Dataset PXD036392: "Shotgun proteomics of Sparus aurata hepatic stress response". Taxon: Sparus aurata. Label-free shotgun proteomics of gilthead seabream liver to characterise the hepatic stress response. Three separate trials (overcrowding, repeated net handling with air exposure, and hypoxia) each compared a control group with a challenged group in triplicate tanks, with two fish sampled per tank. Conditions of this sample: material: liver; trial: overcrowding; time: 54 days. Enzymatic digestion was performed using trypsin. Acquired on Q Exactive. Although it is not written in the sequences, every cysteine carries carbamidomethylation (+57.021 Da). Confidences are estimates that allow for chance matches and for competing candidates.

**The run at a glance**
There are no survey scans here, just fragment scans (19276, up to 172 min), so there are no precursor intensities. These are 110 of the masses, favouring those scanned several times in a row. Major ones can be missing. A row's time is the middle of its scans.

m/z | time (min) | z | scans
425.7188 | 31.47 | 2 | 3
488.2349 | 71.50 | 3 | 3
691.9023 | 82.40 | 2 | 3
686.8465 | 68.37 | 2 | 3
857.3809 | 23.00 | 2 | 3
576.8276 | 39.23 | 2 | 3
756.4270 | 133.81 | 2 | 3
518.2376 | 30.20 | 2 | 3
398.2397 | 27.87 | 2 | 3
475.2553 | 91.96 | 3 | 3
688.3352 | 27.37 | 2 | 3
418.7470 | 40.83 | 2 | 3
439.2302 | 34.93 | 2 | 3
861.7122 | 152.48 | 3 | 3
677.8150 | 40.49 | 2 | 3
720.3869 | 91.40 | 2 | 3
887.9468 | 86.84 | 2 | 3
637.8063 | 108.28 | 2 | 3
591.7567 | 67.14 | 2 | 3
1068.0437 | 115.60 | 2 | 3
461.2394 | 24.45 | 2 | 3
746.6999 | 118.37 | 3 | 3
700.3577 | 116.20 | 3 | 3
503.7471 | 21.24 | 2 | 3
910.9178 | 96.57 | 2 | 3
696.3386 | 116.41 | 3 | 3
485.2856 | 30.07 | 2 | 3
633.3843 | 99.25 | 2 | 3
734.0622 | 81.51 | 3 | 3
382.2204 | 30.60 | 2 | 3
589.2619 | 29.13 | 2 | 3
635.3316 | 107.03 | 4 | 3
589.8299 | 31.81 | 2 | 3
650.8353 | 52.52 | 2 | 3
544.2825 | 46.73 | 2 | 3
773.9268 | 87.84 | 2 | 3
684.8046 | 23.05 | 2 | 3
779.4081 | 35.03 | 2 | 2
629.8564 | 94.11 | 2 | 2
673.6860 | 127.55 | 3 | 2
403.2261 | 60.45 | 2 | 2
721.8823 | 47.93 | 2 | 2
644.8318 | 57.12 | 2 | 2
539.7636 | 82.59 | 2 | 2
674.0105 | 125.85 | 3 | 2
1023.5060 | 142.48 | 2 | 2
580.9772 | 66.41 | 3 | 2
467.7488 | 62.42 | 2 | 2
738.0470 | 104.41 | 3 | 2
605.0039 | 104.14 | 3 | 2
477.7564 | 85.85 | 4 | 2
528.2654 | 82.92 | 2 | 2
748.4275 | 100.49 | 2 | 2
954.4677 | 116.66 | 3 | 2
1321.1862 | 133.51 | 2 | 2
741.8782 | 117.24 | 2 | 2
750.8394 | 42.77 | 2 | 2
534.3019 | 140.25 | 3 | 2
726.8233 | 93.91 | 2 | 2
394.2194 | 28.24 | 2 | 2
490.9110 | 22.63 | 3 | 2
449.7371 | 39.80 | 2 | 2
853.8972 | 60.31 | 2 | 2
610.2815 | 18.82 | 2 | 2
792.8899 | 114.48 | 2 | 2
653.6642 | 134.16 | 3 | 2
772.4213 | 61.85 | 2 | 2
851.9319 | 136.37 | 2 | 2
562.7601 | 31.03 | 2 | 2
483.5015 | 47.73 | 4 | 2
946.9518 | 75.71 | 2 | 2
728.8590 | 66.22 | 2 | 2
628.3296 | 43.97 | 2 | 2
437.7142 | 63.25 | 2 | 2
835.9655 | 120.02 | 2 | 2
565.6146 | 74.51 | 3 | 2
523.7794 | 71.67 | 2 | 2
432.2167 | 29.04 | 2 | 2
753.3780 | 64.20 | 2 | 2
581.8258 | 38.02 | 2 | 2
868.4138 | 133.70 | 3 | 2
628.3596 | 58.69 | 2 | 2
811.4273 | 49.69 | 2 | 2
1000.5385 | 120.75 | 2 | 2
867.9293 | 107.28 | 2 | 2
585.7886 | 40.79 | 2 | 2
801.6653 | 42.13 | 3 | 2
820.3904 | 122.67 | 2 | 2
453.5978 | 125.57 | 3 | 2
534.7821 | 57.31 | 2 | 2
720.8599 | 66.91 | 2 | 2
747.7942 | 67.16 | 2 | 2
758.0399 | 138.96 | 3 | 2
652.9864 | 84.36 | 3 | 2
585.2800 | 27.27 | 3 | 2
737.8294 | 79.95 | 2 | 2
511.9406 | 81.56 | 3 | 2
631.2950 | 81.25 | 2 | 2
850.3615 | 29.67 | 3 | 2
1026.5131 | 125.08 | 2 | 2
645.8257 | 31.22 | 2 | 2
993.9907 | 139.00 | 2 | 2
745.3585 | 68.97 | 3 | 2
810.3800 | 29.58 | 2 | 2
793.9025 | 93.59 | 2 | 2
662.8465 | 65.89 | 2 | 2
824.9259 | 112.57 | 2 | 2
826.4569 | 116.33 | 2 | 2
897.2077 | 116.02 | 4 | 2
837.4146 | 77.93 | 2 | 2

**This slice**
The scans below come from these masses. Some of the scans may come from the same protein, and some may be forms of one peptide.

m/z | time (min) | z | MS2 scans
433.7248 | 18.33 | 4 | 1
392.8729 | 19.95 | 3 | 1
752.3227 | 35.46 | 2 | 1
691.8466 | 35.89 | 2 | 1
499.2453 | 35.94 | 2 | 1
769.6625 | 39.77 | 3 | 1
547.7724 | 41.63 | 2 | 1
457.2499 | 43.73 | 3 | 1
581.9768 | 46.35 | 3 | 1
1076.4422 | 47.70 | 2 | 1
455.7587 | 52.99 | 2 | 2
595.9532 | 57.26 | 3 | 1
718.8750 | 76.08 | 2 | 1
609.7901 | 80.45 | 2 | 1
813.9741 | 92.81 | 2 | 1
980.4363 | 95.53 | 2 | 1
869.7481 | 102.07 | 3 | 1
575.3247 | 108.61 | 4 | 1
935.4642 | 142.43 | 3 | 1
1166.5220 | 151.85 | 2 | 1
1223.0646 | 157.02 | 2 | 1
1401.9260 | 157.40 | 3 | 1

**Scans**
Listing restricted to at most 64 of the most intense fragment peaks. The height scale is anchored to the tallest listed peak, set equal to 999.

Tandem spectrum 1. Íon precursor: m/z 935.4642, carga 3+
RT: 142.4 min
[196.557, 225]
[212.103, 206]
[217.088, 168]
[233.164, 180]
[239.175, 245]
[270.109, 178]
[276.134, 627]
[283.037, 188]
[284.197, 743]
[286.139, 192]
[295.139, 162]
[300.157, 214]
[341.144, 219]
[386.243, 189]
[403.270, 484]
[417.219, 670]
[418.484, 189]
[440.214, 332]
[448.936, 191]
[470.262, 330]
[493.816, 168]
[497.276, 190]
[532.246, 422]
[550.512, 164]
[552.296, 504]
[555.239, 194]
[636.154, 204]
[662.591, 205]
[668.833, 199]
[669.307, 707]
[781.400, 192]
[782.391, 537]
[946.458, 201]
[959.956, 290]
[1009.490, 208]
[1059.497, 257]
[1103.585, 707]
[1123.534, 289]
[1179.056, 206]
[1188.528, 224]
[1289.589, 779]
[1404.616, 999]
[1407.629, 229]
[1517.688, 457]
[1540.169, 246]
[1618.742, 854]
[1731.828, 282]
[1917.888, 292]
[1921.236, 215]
Best hit: LGLFQGTAVDALTLDTENYLHDNQR - 0.99
Peak assignments: 1404.62 y11; 1618.74 y13; 1289.59 y10; 284.20 b3; 669.31 y5; 417.22 y3; 276.13 int(FQ); 782.39 y6; 1517.69 y12; 532.25 y4; 1917.89 y16; 1123.53 y20^2+; 1731.83 y14; 1059.50 y8; 1188.53 y9; 300.16 int(DAL); 1179.06 y21-NH3^2+; 286.14 int(AVD)

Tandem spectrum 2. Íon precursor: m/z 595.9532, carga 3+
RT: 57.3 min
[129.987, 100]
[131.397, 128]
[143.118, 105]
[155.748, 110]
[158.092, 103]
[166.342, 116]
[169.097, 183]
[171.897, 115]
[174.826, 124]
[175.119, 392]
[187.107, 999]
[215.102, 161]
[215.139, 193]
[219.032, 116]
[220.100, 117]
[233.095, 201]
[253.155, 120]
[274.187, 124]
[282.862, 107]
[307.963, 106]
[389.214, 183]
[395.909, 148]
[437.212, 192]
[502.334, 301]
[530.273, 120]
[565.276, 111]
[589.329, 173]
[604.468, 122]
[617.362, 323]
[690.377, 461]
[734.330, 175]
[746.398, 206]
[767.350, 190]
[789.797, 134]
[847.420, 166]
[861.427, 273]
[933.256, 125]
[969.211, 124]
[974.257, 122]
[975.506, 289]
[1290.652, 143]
Best hit: LHDAMAGAGTDEDTLIR - 0.90
Peak assignments: 175.12 y1; 617.36 y5; 502.33 y4; 861.43 y7; 746.40 y6; 437.21 b4; 767.35 b8; 565.28 y11-H2O^2+; 158.09 y1-NH3
Likely interfering peptide: DVDGLTSINAGK (2+), giving 215.10 b2; 389.21 y4; 589.33 y6; 690.38 y7; 975.51 y10

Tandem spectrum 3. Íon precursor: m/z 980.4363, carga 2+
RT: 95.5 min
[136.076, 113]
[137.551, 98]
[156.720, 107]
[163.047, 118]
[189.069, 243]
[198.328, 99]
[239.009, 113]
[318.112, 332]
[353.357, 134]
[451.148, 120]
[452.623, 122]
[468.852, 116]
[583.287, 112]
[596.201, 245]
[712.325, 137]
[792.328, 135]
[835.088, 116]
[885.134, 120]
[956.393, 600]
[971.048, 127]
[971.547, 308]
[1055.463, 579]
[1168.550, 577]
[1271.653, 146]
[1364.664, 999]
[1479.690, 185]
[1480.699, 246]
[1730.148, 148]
Best hit: MGEYDPVLVEDESSAYR - 0.99
Peak assignments: 1364.66 y12; 956.39 y8; 1055.46 y9; 1168.55 y10; 318.11 b3; 1480.70 y13 isotope; 596.20 b5; 189.07 b2; 1479.69 y13; 712.33 y6; 792.33 b7; 136.08 imm(Y); 583.29 y5

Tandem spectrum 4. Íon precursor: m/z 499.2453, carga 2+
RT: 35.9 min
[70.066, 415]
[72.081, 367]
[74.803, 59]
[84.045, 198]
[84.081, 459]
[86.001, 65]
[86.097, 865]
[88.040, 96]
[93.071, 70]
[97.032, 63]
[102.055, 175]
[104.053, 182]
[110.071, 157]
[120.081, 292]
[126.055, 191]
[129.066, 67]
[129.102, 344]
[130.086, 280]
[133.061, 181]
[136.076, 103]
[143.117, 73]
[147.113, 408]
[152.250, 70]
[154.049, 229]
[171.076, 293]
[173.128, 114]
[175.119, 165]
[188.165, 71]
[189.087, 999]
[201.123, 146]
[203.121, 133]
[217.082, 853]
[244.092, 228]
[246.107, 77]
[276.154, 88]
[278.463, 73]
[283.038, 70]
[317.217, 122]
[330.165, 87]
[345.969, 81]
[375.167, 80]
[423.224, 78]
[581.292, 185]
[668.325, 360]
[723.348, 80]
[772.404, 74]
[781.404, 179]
Best hit: SELSGTFEK - 0.99
Peak assignments: 189.09 a2; 86.10 imm(L/I); 217.08 b2; 84.08 imm(K-NH3); 147.11 y1; 668.33 y6; 129.10 y1-H2O; 120.08 imm(F); 130.09 y1-NH3; 84.05 imm(E-H2O); 581.29 y5; 781.40 y7; 102.06 imm(E); 201.12 int(LS); 173.13 int(LS-CO); 276.15 y2; 330.17 b3; 423.22 y3; 246.11 int(SGT)

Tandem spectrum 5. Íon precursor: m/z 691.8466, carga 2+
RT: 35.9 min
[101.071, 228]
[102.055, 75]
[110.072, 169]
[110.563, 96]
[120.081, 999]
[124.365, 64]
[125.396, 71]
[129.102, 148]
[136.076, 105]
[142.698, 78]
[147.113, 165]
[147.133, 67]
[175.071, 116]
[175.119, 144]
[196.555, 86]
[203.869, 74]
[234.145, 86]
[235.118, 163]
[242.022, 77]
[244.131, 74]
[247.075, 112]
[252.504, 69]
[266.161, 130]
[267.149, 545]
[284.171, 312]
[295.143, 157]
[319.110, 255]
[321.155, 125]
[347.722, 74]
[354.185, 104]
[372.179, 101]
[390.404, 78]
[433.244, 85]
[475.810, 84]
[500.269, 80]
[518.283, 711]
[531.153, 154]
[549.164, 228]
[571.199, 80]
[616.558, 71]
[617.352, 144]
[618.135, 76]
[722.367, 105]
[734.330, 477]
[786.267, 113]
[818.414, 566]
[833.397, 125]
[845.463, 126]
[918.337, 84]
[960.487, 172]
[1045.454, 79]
Best hit: FFQDEVVPHHK - 0.99
Peak assignments: 120.08 imm(F); 518.28 y4; 267.15 a2; 284.17 y2; 101.07 imm(Q); 960.49 y8; 110.07 imm(H); 147.11 y1; 235.12 int(PH); 295.14 b2; 129.10 y1-H2O; 617.35 y5; 266.16 y2-H2O; 845.46 y7; 372.18 int(PHH); 500.27 y4-H2O; 102.06 imm(E)

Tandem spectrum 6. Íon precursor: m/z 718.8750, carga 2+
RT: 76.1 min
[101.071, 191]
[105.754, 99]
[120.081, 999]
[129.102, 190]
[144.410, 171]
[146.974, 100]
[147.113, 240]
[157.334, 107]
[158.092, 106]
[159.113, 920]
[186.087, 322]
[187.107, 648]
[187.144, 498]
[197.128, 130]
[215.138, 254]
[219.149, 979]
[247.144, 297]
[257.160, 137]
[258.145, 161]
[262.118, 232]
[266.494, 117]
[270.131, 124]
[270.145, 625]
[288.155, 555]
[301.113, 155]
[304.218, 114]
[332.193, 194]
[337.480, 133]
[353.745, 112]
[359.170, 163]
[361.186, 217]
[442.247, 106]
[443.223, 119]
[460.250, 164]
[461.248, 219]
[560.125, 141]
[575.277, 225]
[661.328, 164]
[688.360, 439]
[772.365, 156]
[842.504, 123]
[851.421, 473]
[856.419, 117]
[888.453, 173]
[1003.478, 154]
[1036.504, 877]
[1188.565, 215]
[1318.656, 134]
Best hit: SVTLGQYLDQGQK - 0.99
Peak assignments: 159.11 a2; 1036.50 y9; 187.11 b2; 270.15 b3-H2O; 288.16 b3; 187.14 int(TL-CO); 851.42 y7; 688.36 y6; 186.09 int(GQ); 215.14 int(TL); 147.11 y1; 575.28 y5; 332.19 y3; 101.07 imm(Q); 129.10 y1-H2O; 460.25 y4; 258.15 y2-NH3; 301.11 int(DQG); 257.16 y2-H2O; 197.13 int(TL-H2O); 443.22 y4-NH3; 158.09 int(GQ-CO)
Likely interfering peptide: VFNADVQEAWQK (2+), giving 247.14 b2; 361.19 b3; 461.25 y3; 661.33 y5; 888.45 y7; 1003.48 y8; 1188.57 y10

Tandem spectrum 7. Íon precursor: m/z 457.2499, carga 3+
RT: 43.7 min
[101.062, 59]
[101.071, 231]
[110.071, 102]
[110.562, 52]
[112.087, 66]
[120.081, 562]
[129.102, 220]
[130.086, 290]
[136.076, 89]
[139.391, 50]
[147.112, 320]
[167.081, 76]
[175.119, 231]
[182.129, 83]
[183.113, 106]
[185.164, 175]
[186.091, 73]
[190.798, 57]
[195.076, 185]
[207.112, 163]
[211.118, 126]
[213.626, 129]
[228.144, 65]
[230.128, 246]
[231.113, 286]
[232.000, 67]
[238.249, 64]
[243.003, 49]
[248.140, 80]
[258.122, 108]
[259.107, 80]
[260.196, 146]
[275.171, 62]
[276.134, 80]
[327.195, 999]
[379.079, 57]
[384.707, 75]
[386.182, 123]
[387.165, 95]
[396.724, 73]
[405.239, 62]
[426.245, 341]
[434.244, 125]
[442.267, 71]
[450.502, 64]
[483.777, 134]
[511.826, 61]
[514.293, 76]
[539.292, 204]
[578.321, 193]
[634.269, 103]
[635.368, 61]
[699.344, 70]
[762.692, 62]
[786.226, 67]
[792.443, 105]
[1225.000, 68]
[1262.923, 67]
Best hit: QFQVVDARPPGR - 0.99
Peak assignments: 327.20 y6^2+; 120.08 imm(F); 426.25 y4; 175.12 y1; 101.07 a1; 539.29 y10-NH3^2+; 483.78 y9^2+; 213.63 y4^2+; 434.24 y8^2+; 386.18 b3-H2O; 258.12 b2-H2O; 387.17 b3-NH3; 259.11 b2-NH3; 248.14 a2; 276.13 b2; 384.71 y7^2+; 699.34 b6-H2O; 112.09 imm(R-NH3); 228.14 int(AR)

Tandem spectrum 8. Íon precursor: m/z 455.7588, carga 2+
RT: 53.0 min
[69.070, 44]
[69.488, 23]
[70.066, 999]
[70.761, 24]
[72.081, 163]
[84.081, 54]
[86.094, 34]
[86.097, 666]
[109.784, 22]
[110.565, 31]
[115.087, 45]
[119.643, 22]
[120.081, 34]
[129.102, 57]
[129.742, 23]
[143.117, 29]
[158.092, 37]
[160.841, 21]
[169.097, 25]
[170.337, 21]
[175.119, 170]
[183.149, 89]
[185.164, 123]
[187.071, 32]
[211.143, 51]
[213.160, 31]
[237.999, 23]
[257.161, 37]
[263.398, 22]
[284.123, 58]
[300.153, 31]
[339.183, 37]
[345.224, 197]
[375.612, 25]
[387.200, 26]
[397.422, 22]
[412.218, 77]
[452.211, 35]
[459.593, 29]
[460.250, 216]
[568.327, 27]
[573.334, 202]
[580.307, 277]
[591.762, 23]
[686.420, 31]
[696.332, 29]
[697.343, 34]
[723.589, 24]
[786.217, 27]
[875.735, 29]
Best hit: no reliable match
Seems to contain ions of: KPEGPAPIIDAVR (3+), giving 175.12 y1; 345.22 y3; 412.22 b4; 460.25 y4; 573.33 y5; 580.31 b6; 686.42 y6

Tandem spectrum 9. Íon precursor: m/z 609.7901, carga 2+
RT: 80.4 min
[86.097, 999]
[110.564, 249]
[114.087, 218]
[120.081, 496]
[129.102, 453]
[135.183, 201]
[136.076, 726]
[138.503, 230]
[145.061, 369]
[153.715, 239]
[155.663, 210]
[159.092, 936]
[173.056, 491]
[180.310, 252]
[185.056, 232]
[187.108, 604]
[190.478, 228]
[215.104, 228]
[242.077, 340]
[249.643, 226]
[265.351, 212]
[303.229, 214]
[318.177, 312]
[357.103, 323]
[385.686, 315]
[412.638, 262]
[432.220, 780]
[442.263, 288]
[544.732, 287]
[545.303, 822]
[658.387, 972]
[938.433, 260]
Best hit: DGSDWILNGNK - 0.99
Peak assignments: 86.10 imm(L/I); 658.39 y6; 159.09 imm(W); 545.30 y5; 432.22 y4; 173.06 b2; 129.10 y1-H2O; 145.06 a2; 242.08 b3-H2O; 357.10 b4-H2O; 318.18 y3

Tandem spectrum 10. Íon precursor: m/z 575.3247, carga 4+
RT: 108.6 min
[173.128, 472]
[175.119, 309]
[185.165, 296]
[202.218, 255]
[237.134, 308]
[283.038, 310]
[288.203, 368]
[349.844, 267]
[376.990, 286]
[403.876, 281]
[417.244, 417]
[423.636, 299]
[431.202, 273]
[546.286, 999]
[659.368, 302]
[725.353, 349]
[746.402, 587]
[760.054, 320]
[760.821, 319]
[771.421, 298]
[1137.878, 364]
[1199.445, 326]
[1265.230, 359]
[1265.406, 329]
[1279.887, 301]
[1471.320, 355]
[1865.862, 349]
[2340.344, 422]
Best hit: VHTVVISVQHIPEISLEEIR - 0.90
Peak assignments: 546.29 y4; 746.40 y6; 417.24 y3; 288.20 y2; 175.12 y1; 237.13 b2; 659.37 y5

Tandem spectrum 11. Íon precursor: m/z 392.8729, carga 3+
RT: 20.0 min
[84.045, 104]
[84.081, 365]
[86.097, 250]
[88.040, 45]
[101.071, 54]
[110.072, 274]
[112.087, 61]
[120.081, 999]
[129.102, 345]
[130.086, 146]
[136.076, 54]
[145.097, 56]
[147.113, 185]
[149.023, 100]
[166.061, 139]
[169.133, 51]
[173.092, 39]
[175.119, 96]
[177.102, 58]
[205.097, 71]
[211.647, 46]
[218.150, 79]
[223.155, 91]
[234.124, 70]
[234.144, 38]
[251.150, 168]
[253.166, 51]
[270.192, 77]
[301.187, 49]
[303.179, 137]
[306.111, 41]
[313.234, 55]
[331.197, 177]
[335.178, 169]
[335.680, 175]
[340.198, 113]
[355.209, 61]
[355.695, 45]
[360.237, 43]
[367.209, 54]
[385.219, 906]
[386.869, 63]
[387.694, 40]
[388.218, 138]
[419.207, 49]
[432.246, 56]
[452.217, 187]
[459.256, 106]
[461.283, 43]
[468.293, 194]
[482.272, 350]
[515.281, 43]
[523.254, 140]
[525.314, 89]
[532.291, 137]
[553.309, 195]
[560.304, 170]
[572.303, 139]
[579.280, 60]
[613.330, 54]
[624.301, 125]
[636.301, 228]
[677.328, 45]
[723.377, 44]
Best hit: RLDPATASM(ox)AK - 0.99
Peak assignments: 385.22 b3; 84.08 imm(K-NH3); 482.27 b4; 129.10 y1-H2O; 86.10 imm(L/I); 553.31 b5; 452.22 y4; 147.11 y1; 560.30 y6-CH4SO; 130.09 y1-NH3; 523.25 y5; 388.22 y4-CH4SO; 624.30 y6; 459.26 y5-CH4SO; 525.31 a5; 218.15 y2; 270.19 b2; 386.87 prec-H2O^3+; 112.09 imm(R-NH3); 367.21 b3-H2O; 253.17 b2-NH3; 301.19 y3-CH4SO; 88.04 imm(D); 677.33 y7-H2O; 306.11 int(ASM(ox)); 387.69 y8-H2O^2+

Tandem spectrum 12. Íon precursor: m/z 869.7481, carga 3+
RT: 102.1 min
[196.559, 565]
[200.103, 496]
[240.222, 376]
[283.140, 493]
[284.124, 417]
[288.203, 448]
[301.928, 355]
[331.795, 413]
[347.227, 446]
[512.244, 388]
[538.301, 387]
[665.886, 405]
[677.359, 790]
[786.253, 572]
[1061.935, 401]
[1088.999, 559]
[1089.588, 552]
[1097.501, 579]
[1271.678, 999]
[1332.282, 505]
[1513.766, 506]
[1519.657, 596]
Best hit: QATLPVVDHQTCSSYGWWGSTVK - 0.60
Peak assignments: 677.36 y6; 1097.50 y19^2+; 1089.00 y19-NH3^2+; 200.10 b2; 283.14 b3-H2O; 347.23 y3; 284.12 b3-NH3

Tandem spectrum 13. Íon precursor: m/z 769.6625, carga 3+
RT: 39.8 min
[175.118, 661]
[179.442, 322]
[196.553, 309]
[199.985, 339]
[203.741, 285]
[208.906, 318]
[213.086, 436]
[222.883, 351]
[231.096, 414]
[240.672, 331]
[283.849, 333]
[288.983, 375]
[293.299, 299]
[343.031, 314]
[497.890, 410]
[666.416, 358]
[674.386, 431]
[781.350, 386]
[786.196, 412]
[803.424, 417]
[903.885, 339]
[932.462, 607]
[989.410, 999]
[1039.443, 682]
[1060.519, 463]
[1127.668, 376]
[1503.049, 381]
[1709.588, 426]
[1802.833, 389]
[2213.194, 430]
Best hit: ETVGDDEQDEEQEEEEIKR - 0.90
Peak assignments: 989.41 y16^2+; 175.12 y1; 932.46 y7; 1060.52 y8; 213.09 b2-H2O; 674.39 y5; 803.42 y6; 231.10 b2; 781.35 y12^2+

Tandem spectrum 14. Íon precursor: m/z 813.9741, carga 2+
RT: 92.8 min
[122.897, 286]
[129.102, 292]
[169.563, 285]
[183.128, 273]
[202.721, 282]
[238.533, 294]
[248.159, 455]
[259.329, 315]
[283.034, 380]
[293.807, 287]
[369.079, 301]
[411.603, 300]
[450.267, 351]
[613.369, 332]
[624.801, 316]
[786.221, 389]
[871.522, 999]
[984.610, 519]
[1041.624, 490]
Best hit: IGTSGGIGLGPGTVVITK - 0.60
Peak assignments: 871.52 y9; 984.61 y10; 1041.62 y11; 248.16 y2; 129.10 y1-H2O

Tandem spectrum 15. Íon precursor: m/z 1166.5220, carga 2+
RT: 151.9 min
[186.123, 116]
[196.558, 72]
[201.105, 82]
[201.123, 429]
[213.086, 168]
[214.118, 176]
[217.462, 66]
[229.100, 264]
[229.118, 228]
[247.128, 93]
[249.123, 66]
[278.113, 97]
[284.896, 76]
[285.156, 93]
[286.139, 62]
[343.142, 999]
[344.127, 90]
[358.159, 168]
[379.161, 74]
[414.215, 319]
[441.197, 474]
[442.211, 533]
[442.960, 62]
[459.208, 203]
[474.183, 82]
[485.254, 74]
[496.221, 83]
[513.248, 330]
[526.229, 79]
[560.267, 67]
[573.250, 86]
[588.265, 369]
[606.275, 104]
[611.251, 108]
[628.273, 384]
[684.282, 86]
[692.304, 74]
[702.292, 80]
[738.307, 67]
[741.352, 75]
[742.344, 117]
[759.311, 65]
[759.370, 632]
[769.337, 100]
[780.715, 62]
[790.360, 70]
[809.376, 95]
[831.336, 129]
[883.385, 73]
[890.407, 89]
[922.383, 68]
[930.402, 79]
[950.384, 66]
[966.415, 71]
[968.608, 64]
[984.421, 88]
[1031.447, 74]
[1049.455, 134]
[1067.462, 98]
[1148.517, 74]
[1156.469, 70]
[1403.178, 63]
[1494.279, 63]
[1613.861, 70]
Best hit: DIETFYNTTVEEMPMNVADL - 0.99
Peak assignments: 343.14 int(PMN); 759.37 y7; 442.21 int(PMNV); 441.20 b4-H2O; 201.12 a2; 628.27 int(PMNVAD); 588.27 b5-H2O; 513.25 int(PMNVA); 229.12 b2; 459.21 b4; 358.16 b3; 742.34 y7-NH3; 606.28 b5; 769.34 b6; 1067.46 b9-H2O; 285.16 int(NVA); 247.13 y2; 890.41 y8; 984.42 b8; 474.18 int(MPMN); 526.23 int(TFYN); 741.35 y7-H2O; 379.16 int(YNT); 883.39 b7; 966.42 b8-H2O; 286.14 int(VAD)

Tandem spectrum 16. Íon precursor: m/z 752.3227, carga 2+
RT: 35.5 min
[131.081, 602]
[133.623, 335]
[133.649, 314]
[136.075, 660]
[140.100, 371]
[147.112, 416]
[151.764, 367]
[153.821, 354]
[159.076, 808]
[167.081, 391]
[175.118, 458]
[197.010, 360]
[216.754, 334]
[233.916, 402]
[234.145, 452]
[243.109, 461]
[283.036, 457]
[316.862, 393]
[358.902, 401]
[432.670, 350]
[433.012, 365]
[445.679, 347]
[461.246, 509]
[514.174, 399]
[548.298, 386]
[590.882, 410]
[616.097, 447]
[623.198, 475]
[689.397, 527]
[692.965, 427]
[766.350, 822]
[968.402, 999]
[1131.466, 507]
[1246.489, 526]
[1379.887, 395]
Best hit: SAVDYSDSSMSQAR - 0.99
Peak assignments: 968.40 y9; 766.35 y7; 159.08 b2; 136.08 imm(Y); 131.08 a2; 1246.49 y11; 461.25 y4; 1131.47 y10; 175.12 y1

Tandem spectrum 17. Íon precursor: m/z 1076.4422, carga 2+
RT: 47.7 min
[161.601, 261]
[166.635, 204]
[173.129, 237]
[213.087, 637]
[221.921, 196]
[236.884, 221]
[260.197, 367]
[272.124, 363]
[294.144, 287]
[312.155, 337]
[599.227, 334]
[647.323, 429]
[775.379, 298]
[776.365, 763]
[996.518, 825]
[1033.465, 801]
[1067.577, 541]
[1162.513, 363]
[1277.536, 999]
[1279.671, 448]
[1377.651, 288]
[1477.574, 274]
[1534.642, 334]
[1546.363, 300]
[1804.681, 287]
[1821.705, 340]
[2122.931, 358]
Best hit: ETVGDDEQDEEQEEEEIK via the M+1 peak - 0.90
Peak assignments: 1277.54 y10; 1033.47 y8; 776.37 y6; 213.09 b2-H2O; 647.32 y5; 260.20 y2; 272.12 int(VGD); 1162.51 y9; 1821.71 y15; 312.16 b3-H2O; 1534.64 y12; 599.23 b6-H2O; 1804.68 y15-NH3

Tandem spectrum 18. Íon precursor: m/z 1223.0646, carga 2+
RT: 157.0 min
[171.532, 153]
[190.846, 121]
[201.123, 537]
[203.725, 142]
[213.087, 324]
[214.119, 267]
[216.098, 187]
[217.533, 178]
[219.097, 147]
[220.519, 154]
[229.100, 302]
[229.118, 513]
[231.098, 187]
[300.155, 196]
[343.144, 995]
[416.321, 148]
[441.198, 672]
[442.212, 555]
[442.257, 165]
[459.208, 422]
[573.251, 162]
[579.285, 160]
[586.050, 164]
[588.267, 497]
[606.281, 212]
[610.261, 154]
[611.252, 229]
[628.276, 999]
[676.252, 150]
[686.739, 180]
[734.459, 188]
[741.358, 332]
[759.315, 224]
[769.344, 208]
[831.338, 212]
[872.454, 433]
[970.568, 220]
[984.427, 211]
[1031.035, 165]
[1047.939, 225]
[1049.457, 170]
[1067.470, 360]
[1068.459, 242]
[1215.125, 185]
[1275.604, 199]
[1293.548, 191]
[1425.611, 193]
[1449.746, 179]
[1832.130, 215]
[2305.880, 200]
Against scan 15, this peptide measures about 113.09 Da heavier. Recurring here: that scan's b2, b4, b5, b6 and b8. Shifted by that mass: scan 15's y7 to 872.45 (y8 here).
Best hit: DIETFYNTTVEEMPMNVADLL - 0.55; else DIETFYNTTVEEMPMNVADLI - 0.30
The sequence fits with Ile and with Leu.
Peak assignments for the first candidate: 628.28 int(PMNVAD); 343.14 int(PMN); 441.20 b4-H2O; 442.21 int(PMNV); 201.12 a2; 229.12 b2; 588.27 b5-H2O; 872.45 y8; 459.21 b4; 1067.47 b9-H2O; 1068.46 b9-NH3; 606.28 b5; 984.43 b8; 769.34 b6; 300.16 int(ADL); 1425.61 b12-NH3

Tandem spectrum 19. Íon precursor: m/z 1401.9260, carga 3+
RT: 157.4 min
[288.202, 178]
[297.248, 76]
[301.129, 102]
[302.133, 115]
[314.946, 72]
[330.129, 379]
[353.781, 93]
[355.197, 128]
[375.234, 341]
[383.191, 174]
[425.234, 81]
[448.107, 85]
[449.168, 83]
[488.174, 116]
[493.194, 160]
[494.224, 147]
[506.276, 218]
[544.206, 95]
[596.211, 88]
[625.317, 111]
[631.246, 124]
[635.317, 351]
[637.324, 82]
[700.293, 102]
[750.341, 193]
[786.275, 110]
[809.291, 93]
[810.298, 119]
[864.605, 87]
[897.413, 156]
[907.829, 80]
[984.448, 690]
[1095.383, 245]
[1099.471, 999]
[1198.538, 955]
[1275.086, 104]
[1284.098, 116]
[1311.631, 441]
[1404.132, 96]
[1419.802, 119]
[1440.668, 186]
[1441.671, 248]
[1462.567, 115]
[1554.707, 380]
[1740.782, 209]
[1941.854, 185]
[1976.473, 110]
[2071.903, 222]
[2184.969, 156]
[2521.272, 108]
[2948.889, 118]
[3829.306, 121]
Best hit: (ac)-SAEYDNSDNGPEGMEPDGIIESNWNEIVDSFDEMSLR - 0.99
Peak assignments: 1099.47 y9; 1198.54 y10; 984.45 y8; 1311.63 y11; 1554.71 y13; 330.13 b3; 635.32 y5; 375.23 y3; 1441.67 y12 isotope; 1095.38 b10; 506.28 y4; 1740.78 y14; 750.34 y6; 1440.67 y12; 1941.85 y16; 288.20 y2; 383.19 int(PDGI); 493.19 b4; 897.41 y7; 302.13 a3; 625.32 int(PDGIIE); 1275.09 y22-NH3^2+; 301.13 int(NW); 544.21 int(PEGME); 809.29 b7

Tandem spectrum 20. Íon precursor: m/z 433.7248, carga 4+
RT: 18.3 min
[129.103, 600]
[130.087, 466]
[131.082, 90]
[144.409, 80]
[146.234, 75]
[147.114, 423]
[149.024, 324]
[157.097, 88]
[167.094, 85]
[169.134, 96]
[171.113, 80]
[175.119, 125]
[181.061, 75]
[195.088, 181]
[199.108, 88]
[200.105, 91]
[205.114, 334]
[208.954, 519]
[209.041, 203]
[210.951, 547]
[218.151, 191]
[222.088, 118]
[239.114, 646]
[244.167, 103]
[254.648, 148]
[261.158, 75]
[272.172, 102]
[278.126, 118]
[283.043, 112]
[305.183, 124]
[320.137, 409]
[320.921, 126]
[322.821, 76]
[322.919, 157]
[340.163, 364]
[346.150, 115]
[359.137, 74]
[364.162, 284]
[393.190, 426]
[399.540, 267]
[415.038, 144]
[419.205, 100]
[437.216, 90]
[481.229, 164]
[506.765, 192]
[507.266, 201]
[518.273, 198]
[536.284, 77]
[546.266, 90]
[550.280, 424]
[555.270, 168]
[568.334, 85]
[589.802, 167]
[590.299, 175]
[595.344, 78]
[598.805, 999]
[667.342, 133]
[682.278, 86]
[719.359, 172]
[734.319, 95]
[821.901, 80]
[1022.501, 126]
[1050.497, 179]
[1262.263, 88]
Best hit: THTPVPSHRPETSSAK - 0.99
Peak assignments: 598.81 y11^2+; 239.11 b2; 129.10 y1-H2O; 130.09 y1-NH3; 550.28 y10^2+; 147.11 y1; 340.16 b3; 399.54 y11^3+; 507.27 b9^2+; 518.27 b5-H2O; 506.77 y9^2+; 218.15 y2; 590.30 y11-H2O^2+ isotope; 719.36 y7; 589.80 y11-H2O^2+; 305.18 y3; 419.21 b4-H2O; 437.22 b4; 199.11 int(TP); 171.11 int(TP-CO); 536.28 b5

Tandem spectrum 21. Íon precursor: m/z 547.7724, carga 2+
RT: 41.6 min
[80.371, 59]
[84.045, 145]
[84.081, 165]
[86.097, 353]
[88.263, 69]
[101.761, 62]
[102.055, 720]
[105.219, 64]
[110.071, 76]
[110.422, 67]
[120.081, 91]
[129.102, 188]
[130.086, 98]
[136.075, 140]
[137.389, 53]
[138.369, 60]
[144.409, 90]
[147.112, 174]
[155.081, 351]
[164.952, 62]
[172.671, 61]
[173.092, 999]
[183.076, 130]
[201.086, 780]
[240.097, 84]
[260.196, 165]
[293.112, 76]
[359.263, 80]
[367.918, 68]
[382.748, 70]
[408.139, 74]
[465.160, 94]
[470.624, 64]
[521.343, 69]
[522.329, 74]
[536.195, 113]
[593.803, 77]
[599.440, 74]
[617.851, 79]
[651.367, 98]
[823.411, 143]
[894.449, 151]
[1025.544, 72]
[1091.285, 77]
Best hit: AEAGDEYVLK - 0.99
Peak assignments: 173.09 a2; 201.09 b2; 102.06 imm(E); 86.10 imm(L/I); 129.10 y1-H2O; 147.11 y1; 84.08 imm(K-NH3); 260.20 y2; 894.45 y8; 84.05 imm(E-H2O); 823.41 y7; 136.08 imm(Y); 183.08 b2-H2O; 651.37 y5; 130.09 y1-NH3; 465.16 int(GDEY); 359.26 y3; 293.11 int(EY); 522.33 y4; 408.14 int(DEY)

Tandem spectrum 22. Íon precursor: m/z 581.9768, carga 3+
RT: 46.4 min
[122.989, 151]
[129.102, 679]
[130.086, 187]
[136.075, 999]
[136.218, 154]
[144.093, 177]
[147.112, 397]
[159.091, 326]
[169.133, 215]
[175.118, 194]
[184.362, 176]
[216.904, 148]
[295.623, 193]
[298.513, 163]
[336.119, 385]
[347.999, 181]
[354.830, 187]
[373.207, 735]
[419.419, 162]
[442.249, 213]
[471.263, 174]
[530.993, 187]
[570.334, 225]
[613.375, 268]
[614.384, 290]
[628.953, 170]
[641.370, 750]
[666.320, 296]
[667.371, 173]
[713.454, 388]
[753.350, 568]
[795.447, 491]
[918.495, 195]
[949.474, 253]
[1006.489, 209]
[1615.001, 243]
Best hit: RVNTVAPGPVSGTEGFR - 0.99
Peak assignments: 641.37 b6; 753.35 y7; 795.45 b8; 666.32 y6; 613.38 a6; 949.47 y9; 570.33 b5; 1006.49 y10; 175.12 y1; 471.26 b4

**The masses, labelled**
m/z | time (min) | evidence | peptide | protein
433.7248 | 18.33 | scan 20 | THTPVPSHRPETSSAK | ACADL
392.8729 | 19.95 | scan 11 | RLDPATASM(ox)AK | ACADL
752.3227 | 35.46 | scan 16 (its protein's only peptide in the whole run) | SAVDYSDSSMSQAR | cars2 (rests on one peptide)
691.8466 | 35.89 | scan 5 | FFQDEVVPHHK | ACADL
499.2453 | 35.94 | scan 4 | SELSGTFEK | anxa13
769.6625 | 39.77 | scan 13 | ETVGDDEQDEEQEEEEIKR | LMF2
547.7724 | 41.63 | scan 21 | AEAGDEYVLK | TBCA
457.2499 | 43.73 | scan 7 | QFQVVDARPPGR | Sulfurtransferase (A0A671WCE7)
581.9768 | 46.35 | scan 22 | RVNTVAPGPVSGTEGFR | DECR2
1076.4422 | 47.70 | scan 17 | ETVGDDEQDEEQEEEEIK via the M+1 peak | LMF2
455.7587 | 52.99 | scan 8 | unknown | -
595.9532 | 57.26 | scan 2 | LHDAMAGAGTDEDTLIR | anxa13
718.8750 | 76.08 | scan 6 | SVTLGQYLDQGQK | selenol
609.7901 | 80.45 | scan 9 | DGSDWILNGNK | ACADL
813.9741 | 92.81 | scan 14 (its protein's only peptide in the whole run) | IGTSGGIGLGPGTVVITK (uncertain) | UPP1, if the peptide is right (rests on one peptide)
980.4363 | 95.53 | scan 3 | MGEYDPVLVEDESSAYR | Zgc:194887 (A0A671WVA5)
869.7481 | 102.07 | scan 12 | QATLPVVDHQTCSSYGWWGSTVK (uncertain) | CELA1, if the peptide is right
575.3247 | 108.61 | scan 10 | VHTVVISVQHIPEISLEEIR | mat2al
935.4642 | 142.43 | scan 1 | LGLFQGTAVDALTLDTENYLHDNQR | Zgc:194887 (A0A671WVA5)
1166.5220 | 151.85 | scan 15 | DIETFYNTTVEEMPMNVADL | RNA helicase (A0A671XKQ0)
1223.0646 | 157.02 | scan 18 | DIETFYNTTVEEMPMNVADLL (I or L uncertain) | RNA helicase (A0A671XKQ0)
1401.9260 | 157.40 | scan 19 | (ac)-SAEYDNSDNGPEGMEPDGIIESNWNEIVDSFDEMSLR | RNA helicase (A0A671XKQ0)

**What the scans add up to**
- Scans 1 and 3: 2 peptides of Zgc:194887 (zgc:194887, A0A671WVA5). These scans cover residues 154-170 and 173-197 of its 279 residues.
- Scans 2 and 4: 2 peptides of Annexin (anxa13, A0A671X5Q3). These scans cover residues 98-106 and 282-298 of its 344 residues.
- Scans 5, 9, 11 and 20: 4 peptides of Long-chain specific acyl-CoA dehydrogenase, mitochondrial (ACADL, A0A671WYB1). These scans cover residues 29-44, 69-79, 193-203 and 361-371 of its 432 residues.
- Scans 13 and 17: 2 peptides of Lipase maturation factor (LMF2, A0A671VP01). These scans cover residues 715-733 of its 733 residues.
- Scans 15, 18 and 19: 3 peptides of RNA helicase (LOC115589498, A0A671XKQ0). These scans cover residues 2-38 and 384-404 of its 404 residues.